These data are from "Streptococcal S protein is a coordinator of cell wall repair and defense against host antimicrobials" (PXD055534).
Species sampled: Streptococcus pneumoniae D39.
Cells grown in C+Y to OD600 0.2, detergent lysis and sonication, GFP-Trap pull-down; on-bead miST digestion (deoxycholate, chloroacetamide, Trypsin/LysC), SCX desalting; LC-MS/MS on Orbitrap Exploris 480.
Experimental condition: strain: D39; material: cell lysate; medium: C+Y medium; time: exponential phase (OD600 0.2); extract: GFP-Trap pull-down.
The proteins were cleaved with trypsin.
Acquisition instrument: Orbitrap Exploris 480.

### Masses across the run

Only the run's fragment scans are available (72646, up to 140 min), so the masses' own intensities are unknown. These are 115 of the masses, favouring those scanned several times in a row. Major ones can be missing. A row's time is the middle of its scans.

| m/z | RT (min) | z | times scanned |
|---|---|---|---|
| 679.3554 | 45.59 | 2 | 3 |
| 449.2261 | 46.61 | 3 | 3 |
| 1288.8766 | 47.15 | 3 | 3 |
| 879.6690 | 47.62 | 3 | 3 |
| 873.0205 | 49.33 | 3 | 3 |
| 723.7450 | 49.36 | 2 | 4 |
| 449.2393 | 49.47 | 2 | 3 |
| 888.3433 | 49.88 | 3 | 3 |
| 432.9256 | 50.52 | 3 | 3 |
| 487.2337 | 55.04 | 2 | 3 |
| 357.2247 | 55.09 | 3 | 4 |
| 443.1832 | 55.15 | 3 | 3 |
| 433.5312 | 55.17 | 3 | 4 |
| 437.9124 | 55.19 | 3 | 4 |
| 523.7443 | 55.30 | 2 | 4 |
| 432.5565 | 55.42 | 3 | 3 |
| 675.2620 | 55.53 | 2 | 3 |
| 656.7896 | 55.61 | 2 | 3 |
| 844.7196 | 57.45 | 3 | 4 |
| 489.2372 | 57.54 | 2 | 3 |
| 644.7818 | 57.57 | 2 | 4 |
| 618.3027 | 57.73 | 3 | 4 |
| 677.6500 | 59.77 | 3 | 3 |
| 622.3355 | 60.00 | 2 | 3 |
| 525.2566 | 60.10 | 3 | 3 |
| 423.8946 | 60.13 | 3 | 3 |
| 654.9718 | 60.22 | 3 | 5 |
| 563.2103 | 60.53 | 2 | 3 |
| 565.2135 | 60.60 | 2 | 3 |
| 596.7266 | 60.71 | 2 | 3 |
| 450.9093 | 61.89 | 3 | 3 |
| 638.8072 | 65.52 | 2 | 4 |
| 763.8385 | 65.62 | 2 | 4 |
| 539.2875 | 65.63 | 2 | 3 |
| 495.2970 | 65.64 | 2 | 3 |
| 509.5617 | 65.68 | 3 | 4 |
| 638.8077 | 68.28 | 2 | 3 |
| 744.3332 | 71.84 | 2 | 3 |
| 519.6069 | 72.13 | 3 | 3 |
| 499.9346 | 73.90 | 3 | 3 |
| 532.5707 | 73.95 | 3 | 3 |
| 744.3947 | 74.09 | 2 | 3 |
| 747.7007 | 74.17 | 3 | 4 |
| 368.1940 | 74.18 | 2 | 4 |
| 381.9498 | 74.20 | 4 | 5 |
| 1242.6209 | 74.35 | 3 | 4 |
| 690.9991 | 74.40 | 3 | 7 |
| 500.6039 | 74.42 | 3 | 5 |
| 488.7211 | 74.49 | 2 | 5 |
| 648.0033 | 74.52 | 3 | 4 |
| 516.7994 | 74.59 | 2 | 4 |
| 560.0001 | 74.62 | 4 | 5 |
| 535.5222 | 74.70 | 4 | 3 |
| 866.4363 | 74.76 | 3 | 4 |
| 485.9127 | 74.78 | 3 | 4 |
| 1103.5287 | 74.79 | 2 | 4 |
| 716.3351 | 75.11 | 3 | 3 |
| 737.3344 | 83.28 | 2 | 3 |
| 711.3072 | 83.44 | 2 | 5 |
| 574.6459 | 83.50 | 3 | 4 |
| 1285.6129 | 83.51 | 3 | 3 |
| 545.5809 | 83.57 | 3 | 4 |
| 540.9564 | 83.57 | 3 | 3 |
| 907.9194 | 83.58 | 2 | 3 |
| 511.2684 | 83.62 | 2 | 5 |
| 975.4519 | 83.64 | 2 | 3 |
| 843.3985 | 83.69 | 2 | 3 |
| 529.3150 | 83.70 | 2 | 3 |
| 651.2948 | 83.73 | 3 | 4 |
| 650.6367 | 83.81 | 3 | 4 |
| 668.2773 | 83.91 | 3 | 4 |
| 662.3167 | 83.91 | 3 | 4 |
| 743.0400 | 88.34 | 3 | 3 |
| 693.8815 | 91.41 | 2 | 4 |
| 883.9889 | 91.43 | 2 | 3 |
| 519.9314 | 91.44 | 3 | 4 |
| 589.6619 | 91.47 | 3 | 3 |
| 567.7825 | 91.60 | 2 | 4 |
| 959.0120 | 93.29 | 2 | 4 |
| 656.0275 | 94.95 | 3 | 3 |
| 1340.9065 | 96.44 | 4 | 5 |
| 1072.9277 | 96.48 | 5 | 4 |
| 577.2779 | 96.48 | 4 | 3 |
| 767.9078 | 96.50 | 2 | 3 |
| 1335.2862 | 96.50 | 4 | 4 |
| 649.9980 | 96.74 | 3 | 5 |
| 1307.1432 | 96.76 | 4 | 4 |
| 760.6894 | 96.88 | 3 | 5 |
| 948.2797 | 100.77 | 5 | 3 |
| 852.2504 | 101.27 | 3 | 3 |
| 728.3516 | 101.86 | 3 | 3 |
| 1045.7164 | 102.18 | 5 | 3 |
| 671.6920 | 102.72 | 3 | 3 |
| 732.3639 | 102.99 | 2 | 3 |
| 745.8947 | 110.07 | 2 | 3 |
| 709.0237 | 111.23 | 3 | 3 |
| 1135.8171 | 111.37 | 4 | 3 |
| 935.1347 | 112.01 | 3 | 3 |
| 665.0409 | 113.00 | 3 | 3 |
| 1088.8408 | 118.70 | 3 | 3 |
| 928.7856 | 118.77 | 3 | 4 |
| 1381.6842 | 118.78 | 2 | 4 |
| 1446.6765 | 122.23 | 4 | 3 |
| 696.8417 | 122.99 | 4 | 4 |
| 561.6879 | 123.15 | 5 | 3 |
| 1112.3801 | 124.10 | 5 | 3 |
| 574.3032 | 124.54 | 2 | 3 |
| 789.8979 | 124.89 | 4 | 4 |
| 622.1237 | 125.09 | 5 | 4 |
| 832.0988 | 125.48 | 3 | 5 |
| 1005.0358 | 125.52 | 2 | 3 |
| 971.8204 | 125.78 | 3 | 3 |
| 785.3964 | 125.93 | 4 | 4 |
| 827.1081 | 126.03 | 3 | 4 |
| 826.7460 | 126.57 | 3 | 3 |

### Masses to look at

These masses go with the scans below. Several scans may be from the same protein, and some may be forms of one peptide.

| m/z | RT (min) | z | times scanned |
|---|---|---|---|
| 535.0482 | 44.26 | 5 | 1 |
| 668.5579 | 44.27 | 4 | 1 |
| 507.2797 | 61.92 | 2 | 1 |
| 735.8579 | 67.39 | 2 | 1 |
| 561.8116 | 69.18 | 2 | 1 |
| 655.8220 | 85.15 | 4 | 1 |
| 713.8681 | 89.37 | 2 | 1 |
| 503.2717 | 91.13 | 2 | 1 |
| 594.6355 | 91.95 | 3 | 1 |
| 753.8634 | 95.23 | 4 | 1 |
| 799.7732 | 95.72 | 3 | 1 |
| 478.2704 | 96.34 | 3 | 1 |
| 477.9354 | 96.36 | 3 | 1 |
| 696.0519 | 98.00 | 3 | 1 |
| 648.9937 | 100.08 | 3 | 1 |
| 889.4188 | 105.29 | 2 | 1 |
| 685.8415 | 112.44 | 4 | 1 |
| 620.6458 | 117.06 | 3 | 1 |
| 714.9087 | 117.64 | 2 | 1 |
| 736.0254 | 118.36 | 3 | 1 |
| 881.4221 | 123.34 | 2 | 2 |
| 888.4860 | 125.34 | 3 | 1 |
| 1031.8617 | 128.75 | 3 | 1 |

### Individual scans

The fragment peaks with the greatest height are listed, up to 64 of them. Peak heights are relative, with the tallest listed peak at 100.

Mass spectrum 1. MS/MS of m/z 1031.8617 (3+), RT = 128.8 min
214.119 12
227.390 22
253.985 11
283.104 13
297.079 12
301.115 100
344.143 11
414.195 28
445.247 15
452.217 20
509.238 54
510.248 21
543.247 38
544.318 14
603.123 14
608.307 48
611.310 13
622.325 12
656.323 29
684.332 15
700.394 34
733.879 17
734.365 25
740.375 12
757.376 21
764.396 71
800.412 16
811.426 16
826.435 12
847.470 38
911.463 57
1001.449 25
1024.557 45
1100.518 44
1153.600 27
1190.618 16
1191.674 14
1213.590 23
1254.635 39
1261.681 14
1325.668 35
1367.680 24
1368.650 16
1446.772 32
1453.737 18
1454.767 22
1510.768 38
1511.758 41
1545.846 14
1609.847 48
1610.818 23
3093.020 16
Peak identities: VGG internal = 214.119 | b3-H2O = 283.104 | b3 = 301.115 | DEV internal = 344.143 | b4 = 414.195 | y4 = 452.217 | y5 = 509.238 | b5 = 543.247 | y6 = 608.307 | b6 = 656.323 | y8-CH4SO = 700.394 | b7 = 757.376 | y8 = 764.396 | y9-CH4SO = 847.470 | y9 = 911.463 | b9 = 1001.449 | y10 = 1024.557 | b10 = 1100.518 | y11 = 1153.600 | b11 = 1213.590 | y12 = 1254.635 | y13-CH4SO = 1261.681 | y13 = 1325.668 | b13-H2O = 1367.680 | b13-NH3 = 1368.650 | y15 = 1453.737 | y16 = 1510.768 | y17 = 1609.847
Proposed sequence: DGQIELTDEVIATVVGGAATEIFGVVGM(ox)ASK (confidence 0.99)

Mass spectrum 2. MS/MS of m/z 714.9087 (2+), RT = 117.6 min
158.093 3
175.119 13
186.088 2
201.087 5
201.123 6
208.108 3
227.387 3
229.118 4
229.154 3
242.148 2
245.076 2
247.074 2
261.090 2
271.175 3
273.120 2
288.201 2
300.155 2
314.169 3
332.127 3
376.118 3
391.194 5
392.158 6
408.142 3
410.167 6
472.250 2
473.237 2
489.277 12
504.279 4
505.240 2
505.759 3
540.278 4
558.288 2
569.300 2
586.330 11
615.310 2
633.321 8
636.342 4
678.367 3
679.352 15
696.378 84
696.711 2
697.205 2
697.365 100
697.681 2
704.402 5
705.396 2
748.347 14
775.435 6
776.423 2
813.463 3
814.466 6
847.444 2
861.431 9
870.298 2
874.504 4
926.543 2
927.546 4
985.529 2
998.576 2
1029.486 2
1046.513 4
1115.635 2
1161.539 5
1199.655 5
Peak identities: b2 = 201.087 | b3 = 314.169 | y6 = 704.402 | y7 = 775.435 | y8 = 874.504 | y9-NH3 = 985.529 | y10 = 1115.635
Proposed sequence: EAILQVAPAIFEK (confidence 0.70); or QRRNLGILSESR (confidence 0.05)

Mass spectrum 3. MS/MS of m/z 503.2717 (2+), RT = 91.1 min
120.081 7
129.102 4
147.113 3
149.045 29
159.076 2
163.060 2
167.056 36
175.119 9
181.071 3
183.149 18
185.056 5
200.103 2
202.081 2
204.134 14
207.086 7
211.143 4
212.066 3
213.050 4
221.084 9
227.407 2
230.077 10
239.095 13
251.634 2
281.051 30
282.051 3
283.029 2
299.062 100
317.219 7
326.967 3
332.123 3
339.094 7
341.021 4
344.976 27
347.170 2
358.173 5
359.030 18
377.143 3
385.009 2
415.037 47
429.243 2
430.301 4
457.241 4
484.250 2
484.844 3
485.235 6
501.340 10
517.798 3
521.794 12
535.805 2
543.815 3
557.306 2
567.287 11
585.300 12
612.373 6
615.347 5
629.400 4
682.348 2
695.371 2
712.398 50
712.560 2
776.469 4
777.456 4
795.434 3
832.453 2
Peak identities: imm(F) = 120.081 | y1-H2O = 129.102 | y1 = 147.113 | a2 = 202.081 | y2 = 204.134 | b2-H2O = 212.066 | b2-NH3 = 213.050 | b2 = 230.077 | y3 = 317.219 | b3 = 377.143 | y4 = 430.301 | y5 = 501.340 | y6-NH3 = 612.373 | y6 = 629.400 | y7 = 776.469
Proposed sequence: DNFQALLGK (confidence 0.90)

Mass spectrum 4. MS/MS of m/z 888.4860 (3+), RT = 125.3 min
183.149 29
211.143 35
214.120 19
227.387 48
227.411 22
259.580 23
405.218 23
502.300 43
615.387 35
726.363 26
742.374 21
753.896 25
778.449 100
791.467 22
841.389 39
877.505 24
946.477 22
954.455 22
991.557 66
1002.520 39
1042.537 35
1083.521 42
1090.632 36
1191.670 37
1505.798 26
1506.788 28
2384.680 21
Peak identities: VN internal = 214.120 | b4 = 405.218 | y4 = 502.300 | y5 = 615.387 | y6 = 778.449 | y7 = 877.505 | y8 = 991.557 | b9 = 1002.520 | b10-NH3 = 1042.537 | y9 = 1090.632 | y10 = 1191.670
Proposed sequence: VAFSLENQLGITAQTVNVYIQNIK (confidence 0.90)

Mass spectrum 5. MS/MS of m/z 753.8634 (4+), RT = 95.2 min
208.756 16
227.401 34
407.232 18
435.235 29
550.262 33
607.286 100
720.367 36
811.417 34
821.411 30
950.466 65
Peak identities: y3 = 435.235 | y4 = 550.262 | y5 = 607.286 | y6 = 720.367 | b14^2 = 811.417 | y7 = 821.411 | y8 = 950.466
Proposed sequence: YATVKPIRDEDGYIYDYETIGDYPR (confidence 0.90)

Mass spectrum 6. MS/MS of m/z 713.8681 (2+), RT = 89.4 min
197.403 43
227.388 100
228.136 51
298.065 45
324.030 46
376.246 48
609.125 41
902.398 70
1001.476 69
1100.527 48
Peak identities: b3 = 228.136 | y7 = 902.398 | y8 = 1001.476 | y9 = 1100.527
Proposed sequence: AGVVVVDNTSYFR (confidence 0.90)

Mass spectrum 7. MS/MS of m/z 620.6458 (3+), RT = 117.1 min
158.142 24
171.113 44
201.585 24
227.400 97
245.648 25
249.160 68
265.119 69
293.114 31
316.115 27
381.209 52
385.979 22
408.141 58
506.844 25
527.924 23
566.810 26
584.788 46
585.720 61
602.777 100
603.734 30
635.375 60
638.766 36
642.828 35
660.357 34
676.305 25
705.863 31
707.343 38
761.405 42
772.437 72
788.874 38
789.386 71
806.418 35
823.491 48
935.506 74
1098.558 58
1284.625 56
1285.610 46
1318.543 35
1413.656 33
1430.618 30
Peak identities: b2 = 171.113 | EDA internal = 316.115 | YED internal = 408.141 | y5 = 635.375 | y10^2 = 642.828 | y11^2 = 707.343 | y6 = 772.437 | y12^2 = 788.874 | y7 = 935.506 | y8 = 1098.558 | y10 = 1284.625 | y11 = 1413.656
Proposed sequence: GLIYEDAYYHFDLIK (confidence 0.99)

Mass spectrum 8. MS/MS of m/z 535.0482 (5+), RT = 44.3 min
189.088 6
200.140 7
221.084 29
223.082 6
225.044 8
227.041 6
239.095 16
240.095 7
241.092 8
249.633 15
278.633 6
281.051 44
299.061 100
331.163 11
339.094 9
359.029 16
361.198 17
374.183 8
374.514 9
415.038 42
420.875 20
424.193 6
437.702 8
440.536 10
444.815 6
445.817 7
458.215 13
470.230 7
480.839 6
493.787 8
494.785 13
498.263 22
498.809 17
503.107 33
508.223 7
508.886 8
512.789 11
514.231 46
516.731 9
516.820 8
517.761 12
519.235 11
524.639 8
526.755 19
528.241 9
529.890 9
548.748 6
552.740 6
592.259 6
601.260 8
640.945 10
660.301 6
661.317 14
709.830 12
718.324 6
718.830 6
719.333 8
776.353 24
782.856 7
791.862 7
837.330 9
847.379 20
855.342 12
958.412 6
Peak identities: a2 = 200.140 | y3^2 = 249.633 | b5-NH3^2 = 278.633 | y4^2 = 331.163 | y2 = 361.198 | y6^2 = 424.193 | b9-NH3^2 = 458.215 | y3 = 498.263 | y9-NH3^2 = 601.260 | y4 = 661.317 | y11^2 = 709.830 | b14-NH3^2 = 718.830 | b14-NH3^2 M+1 = 719.333 | y5 = 776.353 | b15-NH3^2 = 782.856 | y6 = 847.379 | y7-H2O = 958.412
Proposed sequence: QVHAHSTGNPHSTVQNEADYHWR (confidence 0.90)

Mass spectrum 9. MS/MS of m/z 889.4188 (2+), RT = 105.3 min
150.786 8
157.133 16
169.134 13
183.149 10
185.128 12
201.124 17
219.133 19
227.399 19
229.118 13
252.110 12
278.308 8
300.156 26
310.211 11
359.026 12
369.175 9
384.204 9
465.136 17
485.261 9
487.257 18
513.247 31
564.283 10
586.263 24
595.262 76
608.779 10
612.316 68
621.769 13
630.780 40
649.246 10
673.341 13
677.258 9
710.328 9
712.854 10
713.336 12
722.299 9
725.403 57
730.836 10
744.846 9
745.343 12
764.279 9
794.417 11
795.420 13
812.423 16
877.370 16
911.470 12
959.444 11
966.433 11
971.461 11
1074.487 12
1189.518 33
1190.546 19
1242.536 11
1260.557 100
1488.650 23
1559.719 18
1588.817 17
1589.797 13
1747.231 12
Peak identities: AL-CO internal = 157.133 | AL internal = 185.128 | y2-H2O = 201.124 | y2 = 219.133 | EV internal = 229.118 | DAL internal = 300.156 | b3 = 384.204 | b4 = 513.247 | b10-H2O^2 = 586.263 | b10^2 = 595.262 | b5 = 612.316 | b11-H2O^2 = 621.769 | b11^2 = 630.780 | b6 = 725.403 | b13^2 = 744.846 | b13^2 M+1 = 745.343 | b7-H2O = 794.417 | b7 = 812.423 | b9 = 1074.487 | b10 = 1189.518 | b11-H2O = 1242.536 | b11 = 1260.557 | b13 = 1488.650 | b14 = 1559.719
Proposed sequence: VFHEVLSM(ox)DDALDALS (confidence 0.99)

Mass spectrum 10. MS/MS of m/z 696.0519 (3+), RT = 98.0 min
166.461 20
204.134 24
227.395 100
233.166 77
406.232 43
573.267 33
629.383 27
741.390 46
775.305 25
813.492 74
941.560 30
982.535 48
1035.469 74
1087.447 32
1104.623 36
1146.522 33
Peak identities: y5 = 629.383 | b6 = 741.390 | y7 = 813.492 | y8 = 941.560 | b8 = 982.535 | y9 = 1104.623
Proposed sequence: LREEVNLQYQALQQVVR (confidence 0.90)

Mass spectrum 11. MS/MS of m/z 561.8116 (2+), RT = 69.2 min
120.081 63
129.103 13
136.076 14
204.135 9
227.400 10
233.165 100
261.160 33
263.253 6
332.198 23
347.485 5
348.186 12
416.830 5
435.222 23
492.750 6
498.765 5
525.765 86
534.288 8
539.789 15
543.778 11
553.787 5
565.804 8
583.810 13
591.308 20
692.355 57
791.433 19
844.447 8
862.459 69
Peak identities: imm(F) = 120.081 | y1-H2O = 129.103 | y2 = 204.135 | a2 = 233.165 | b2 = 261.160 | b3 = 332.198 | y4 = 348.186 | y5 = 435.222 | y6 = 534.288 | y7 = 591.308 | y8 = 692.355 | y9 = 791.433 | y10-H2O = 844.447 | y10 = 862.459
Proposed sequence: FIAVTGVSGSGK (confidence 0.99)

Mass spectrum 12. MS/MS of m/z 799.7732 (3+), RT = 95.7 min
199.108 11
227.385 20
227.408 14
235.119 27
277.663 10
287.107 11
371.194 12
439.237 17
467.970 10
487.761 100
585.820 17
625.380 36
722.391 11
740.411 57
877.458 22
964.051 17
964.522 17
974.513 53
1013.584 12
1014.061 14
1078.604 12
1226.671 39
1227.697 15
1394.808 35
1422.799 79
Peak identities: -
Proposed sequence: unassigned

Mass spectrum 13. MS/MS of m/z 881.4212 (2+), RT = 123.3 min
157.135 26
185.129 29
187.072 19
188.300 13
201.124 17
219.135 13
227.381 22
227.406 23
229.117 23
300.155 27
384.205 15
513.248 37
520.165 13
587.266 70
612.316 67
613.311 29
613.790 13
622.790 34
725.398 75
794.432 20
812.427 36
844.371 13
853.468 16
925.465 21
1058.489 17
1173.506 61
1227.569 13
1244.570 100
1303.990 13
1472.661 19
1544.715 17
Against scan 9, the neutral mass is about 16.00 Da lighter. The peaks in common include that scan's b3, b4, b5, b6, b7 and y2. Shifted by that mass, divided by the ion's charge: that scan's b9 to 1058.489, b10 to 1173.506, b10^2 to 587.266, b11 to 1244.570, b11^2 to 622.790.
Peak identities: AL-CO internal = 157.135 | AL internal = 185.129 | DA internal = 187.072 | y2-H2O = 201.124 | y2 = 219.135 | EV internal = 229.117 | DAL internal = 300.155 | b3 = 384.205 | b4 = 513.248 | b10^2 = 587.266 | b5 = 612.316 | b11-H2O^2 = 613.790 | b11^2 = 622.790 | b6 = 725.398 | b7-H2O = 794.432 | b7 = 812.427 | b8-H2O = 925.465 | b9 = 1058.489 | b10 = 1173.506 | b11 = 1244.570 | b13 = 1472.661
Proposed sequence: VFHEVLSMDDALDALS (confidence 0.99)

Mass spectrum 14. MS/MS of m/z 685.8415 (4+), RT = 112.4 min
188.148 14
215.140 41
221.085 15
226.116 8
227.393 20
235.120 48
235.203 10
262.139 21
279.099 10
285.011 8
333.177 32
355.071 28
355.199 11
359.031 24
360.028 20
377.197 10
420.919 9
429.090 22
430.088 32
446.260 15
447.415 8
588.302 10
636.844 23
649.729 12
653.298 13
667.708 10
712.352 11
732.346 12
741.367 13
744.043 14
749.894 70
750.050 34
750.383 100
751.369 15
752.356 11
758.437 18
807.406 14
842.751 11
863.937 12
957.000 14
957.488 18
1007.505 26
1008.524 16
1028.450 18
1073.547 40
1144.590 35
Peak identities: b2 = 215.140 | PH internal = 235.120 | y2 = 262.139 | YD internal = 279.099 | y3 = 333.177 | PEK internal = 355.199 | y4 = 446.260 | y12^2 = 636.844 | y14-NH3^2 = 741.367 | y14^2 = 749.894 | y20^3 = 750.050 | y7 = 758.437 | y15^2 = 807.406 | y22^3 = 842.751 | y16^2 = 863.937 | y17^2 = 957.000 | y18^2 = 1007.505 | y10 = 1073.547 | y11 = 1144.590
Proposed sequence: TLYDPHTWLDPEKAGEEAQIIADK (confidence 0.99)

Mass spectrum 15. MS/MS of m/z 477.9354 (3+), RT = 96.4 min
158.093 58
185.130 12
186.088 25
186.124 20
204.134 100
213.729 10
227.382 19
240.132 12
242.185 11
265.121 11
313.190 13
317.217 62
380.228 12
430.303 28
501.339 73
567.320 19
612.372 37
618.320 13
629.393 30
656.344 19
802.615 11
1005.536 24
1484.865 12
Compared with scan 3, the neutral mass is about 426.26 Da heavier. Shared peaks include that scan's y2, y3, y4, y5 and y6.
Peak identities: a2 = 158.093 | AL internal = 185.130 | b2 = 186.088 | y2-H2O = 186.124 | y2 = 204.134 | LK internal = 242.185 | y3 = 317.217 | y7-NH3^2 = 380.228 | y4 = 430.303 | y5 = 501.339 | y10^2 = 567.320 | y6-NH3 = 612.372 | y6 = 629.393 | y9 = 1005.536
Proposed sequence: NALKDNFQALLGK (confidence 0.99)

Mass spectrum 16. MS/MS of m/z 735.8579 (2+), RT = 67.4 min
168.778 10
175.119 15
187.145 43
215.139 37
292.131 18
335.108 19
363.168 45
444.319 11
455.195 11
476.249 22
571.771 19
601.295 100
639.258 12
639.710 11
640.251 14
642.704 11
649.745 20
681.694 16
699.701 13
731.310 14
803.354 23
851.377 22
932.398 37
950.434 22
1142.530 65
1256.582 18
Peak identities: a2 = 187.145 | b2 = 215.139 | y10^2 = 571.771 | y5 = 601.295 | y7 = 803.354 | y8 = 932.398 | y10 = 1142.530 | y11 = 1256.582
Proposed sequence: TLNPLESDPQNDK (confidence 0.90)

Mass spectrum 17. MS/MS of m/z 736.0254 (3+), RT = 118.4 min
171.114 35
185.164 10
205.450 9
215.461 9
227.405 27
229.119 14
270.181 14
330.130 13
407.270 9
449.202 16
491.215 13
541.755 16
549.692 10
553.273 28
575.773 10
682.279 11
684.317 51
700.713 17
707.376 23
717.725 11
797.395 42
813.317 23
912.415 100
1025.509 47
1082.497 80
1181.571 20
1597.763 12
Peak identities: b2 = 171.114 | LD internal = 229.119 | b3 = 270.181 | b10^2 = 541.755 | y4 = 553.273 | y5 = 684.317 | y6 = 797.395 | y7 = 912.415 | y8 = 1025.509 | b10 = 1082.497 | b11 = 1181.571 | y13 = 1597.763
Proposed sequence: VAVMAHTEQDVLDLMNYTR (confidence 0.99)

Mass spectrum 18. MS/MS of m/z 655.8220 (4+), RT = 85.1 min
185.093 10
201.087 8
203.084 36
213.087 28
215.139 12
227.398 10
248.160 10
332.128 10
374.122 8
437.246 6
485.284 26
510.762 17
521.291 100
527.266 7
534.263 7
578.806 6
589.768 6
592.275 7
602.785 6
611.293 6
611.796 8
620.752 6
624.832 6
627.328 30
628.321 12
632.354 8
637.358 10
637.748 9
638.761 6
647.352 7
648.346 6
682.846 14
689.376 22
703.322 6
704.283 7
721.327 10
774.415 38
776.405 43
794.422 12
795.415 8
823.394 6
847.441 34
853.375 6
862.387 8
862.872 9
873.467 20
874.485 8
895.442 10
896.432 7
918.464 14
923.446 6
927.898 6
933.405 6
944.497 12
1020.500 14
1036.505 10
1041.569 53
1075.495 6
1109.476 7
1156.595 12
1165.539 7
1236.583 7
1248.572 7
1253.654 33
Peak identities: PD-CO internal = 185.093 | AE internal = 201.087 | b2 = 203.084 | PD internal = 213.087 | TL internal = 215.139 | y2 = 248.160 | b3 = 332.128 | y7^2 = 437.246 | y9^2 = 521.291 | y10^2 = 578.806 | y11^2 = 627.328 | y5 = 637.358 | PAVHEI internal = 647.352 | y12-H2O^2 = 682.846 | y6 = 774.415 | y7 = 873.467 | y16^2 = 923.446 | y9 = 1041.569 | b10 = 1075.495 | y10 = 1156.595 | y22-NH3^2 = 1236.583 | y11 = 1253.654
Proposed sequence: MAETTLKENGYEPDPAVHEIFTK (confidence 0.99)

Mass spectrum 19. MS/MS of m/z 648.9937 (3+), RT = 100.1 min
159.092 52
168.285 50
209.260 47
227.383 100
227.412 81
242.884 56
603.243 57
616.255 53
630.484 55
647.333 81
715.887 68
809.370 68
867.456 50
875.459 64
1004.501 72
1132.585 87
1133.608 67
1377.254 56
Peak identities: imm(W) = 159.092 | y12^2 = 715.887 | y7 = 875.459 | y8 = 1004.501
Proposed sequence: VNDWNAIKEIDEETIR (confidence 0.90)

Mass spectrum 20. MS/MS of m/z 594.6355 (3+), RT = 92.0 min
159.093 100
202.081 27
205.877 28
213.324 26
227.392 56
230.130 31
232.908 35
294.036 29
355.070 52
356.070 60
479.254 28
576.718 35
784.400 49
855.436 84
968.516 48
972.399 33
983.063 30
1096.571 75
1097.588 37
Peak identities: imm(W) = 159.093 | NS internal = 202.081 | y6 = 784.400 | y7 = 855.436 | y8 = 968.516 | y9 = 1096.571
Proposed sequence: GAAWNSVQIAETLHER (confidence 0.90)

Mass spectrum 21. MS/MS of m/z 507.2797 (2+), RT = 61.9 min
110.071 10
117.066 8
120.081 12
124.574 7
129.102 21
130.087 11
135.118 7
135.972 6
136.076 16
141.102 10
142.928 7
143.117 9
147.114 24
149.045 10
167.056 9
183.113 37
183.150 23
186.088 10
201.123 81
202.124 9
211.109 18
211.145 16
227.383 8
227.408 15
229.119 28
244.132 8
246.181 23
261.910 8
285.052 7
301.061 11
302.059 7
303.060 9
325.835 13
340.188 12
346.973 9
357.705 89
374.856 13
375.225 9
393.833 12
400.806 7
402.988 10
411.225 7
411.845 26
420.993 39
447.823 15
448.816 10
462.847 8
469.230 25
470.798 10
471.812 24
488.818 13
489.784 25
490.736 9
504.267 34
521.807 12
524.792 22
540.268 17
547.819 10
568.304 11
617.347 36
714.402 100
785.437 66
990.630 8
Peak identities: y1-H2O = 129.102 | y1-NH3 = 130.087 | y1 = 147.114 | PI-CO internal = 183.150 | a2 = 201.123 | b2-H2O = 211.109 | PI internal = 211.145 | b2 = 229.119 | y2 = 246.181 | PIE internal = 340.188 | y6^2 = 357.705 | y3 = 375.225 | APIE internal = 411.225 | PIEE internal = 469.230 | y4 = 504.267 | y5 = 617.347 | y6 = 714.402 | y7 = 785.437
Proposed sequence: EVAPIEEVK (confidence 0.99)

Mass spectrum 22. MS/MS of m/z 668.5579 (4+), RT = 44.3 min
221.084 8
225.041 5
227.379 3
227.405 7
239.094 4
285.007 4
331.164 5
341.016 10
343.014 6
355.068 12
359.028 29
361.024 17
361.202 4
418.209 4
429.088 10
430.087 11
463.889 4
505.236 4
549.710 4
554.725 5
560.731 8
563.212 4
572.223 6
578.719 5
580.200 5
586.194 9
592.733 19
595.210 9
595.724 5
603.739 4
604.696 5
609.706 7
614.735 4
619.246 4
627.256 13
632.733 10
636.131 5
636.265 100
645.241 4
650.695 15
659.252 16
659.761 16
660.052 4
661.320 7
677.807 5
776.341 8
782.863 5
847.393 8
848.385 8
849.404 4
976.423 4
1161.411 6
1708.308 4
The same neutral mass as scan 8, in a different charge state and at about the same time. Recurring here: scan 8's y2, y4, y4^2, y5 and y6.
Peak identities: y4^2 = 331.164 | y2 = 361.202 | y4 = 661.320 | b13^2 = 677.807 | y5 = 776.341 | b15-NH3^2 = 782.863 | y6 = 847.393 | b16^2 = 848.385 | y7 = 976.423
Proposed sequence: QVHAHSTGNPHSTVQNEADYHWR (confidence 0.90)

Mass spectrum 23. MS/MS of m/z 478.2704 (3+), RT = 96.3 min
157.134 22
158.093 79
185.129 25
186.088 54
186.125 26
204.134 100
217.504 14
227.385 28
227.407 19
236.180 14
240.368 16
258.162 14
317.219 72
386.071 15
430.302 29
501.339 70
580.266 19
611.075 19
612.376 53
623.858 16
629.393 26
Peak identities: AL-CO internal = 157.134 | a2 = 158.093 | AL internal = 185.129 | b2 = 186.088 | y2-H2O = 186.125 | y2 = 204.134 | y3 = 317.219 | y4 = 430.302 | y5 = 501.339 | y6-NH3 = 612.376 | y11^2 = 623.858 | y6 = 629.393
Proposed sequence: NALKDNFQALLGK picked at isotope +1 (confidence 0.99)

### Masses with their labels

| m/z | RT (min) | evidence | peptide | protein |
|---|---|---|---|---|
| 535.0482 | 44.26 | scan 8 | QVHAHSTGNPHSTVQNEADYHWR | lytA |
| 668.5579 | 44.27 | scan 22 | QVHAHSTGNPHSTVQNEADYHWR | lytA |
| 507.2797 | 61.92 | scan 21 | EVAPIEEVK | asd |
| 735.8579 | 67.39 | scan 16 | TLNPLESDPQNDK | lmb |
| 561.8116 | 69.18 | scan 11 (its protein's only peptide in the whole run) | FIAVTGVSGSGK | uvrA (rests on one peptide) |
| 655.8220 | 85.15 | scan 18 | MAETTLKENGYEPDPAVHEIFTK | pflB |
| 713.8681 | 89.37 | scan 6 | AGVVVVDNTSYFR | asd |
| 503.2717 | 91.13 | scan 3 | DNFQALLGK | Alkaline-shock protein (A0A0H2ZN02) |
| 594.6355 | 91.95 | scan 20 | GAAWNSVQIAETLHER | asd |
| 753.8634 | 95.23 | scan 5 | YATVKPIRDEDGYIYDYETIGDYPR | pflB |
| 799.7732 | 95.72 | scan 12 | unlabelled | - |
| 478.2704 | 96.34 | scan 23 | NALKDNFQALLGK picked at isotope +1 | Alkaline-shock protein (A0A0H2ZN02) |
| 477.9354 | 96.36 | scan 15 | NALKDNFQALLGK | Alkaline-shock protein (A0A0H2ZN02) |
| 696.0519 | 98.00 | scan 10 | LREEVNLQYQALQQVVR | pflB |
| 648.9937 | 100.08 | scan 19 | VNDWNAIKEIDEETIR | pflB |
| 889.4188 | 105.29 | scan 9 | VFHEVLSM(ox)DDALDALS | pflB |
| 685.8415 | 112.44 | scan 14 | TLYDPHTWLDPEKAGEEAQIIADK | lmb |
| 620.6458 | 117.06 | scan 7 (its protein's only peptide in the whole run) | GLIYEDAYYHFDLIK | Glycosyl transferase, group 2 family protein (A0A0H2ZQJ6) (rests on one peptide) |
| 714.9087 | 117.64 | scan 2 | EAILQVAPAIFEK (uncertain) | aroD, if the peptide is right |
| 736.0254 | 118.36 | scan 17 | VAVMAHTEQDVLDLMNYTR | aroD |
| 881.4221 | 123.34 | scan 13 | VFHEVLSMDDALDALS | pflB |
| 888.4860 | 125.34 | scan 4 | VAFSLENQLGITAQTVNVYIQNIK | Alkaline-shock protein (A0A0H2ZN02) |
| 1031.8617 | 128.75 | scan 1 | DGQIELTDEVIATVVGGAATEIFGVVGM(ox)ASK | Alkaline-shock protein (A0A0H2ZN02) |

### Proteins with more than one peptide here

- Scans 1, 3, 4, 15 and 23: 4 peptides of Alkaline-shock protein (SPD_0402, A0A0H2ZN02). These scans cover residues 9-52 and 94-117 of its 121 residues.
- Scans 5, 9, 10, 13, 18 and 19: 5 peptides of Formate acetyltransferase (pflB, A0A0H2ZQE4). These scans cover residues 120-142, 200-232, 543-567 and 759-774 of its 774 residues.
- Scans 6, 20 and 21: 3 peptides of Aspartate-semialdehyde dehydrogenase (asd, A0A0H2ZNR4). These scans cover residues 87-99, 262-270 and 329-344 of its 358 residues.
- Scans 14 and 16: 2 peptides of Adhesion lipoprotein (lmb, A0A0H2ZN35). These scans cover residues 136-159 and 275-287 of its 305 residues.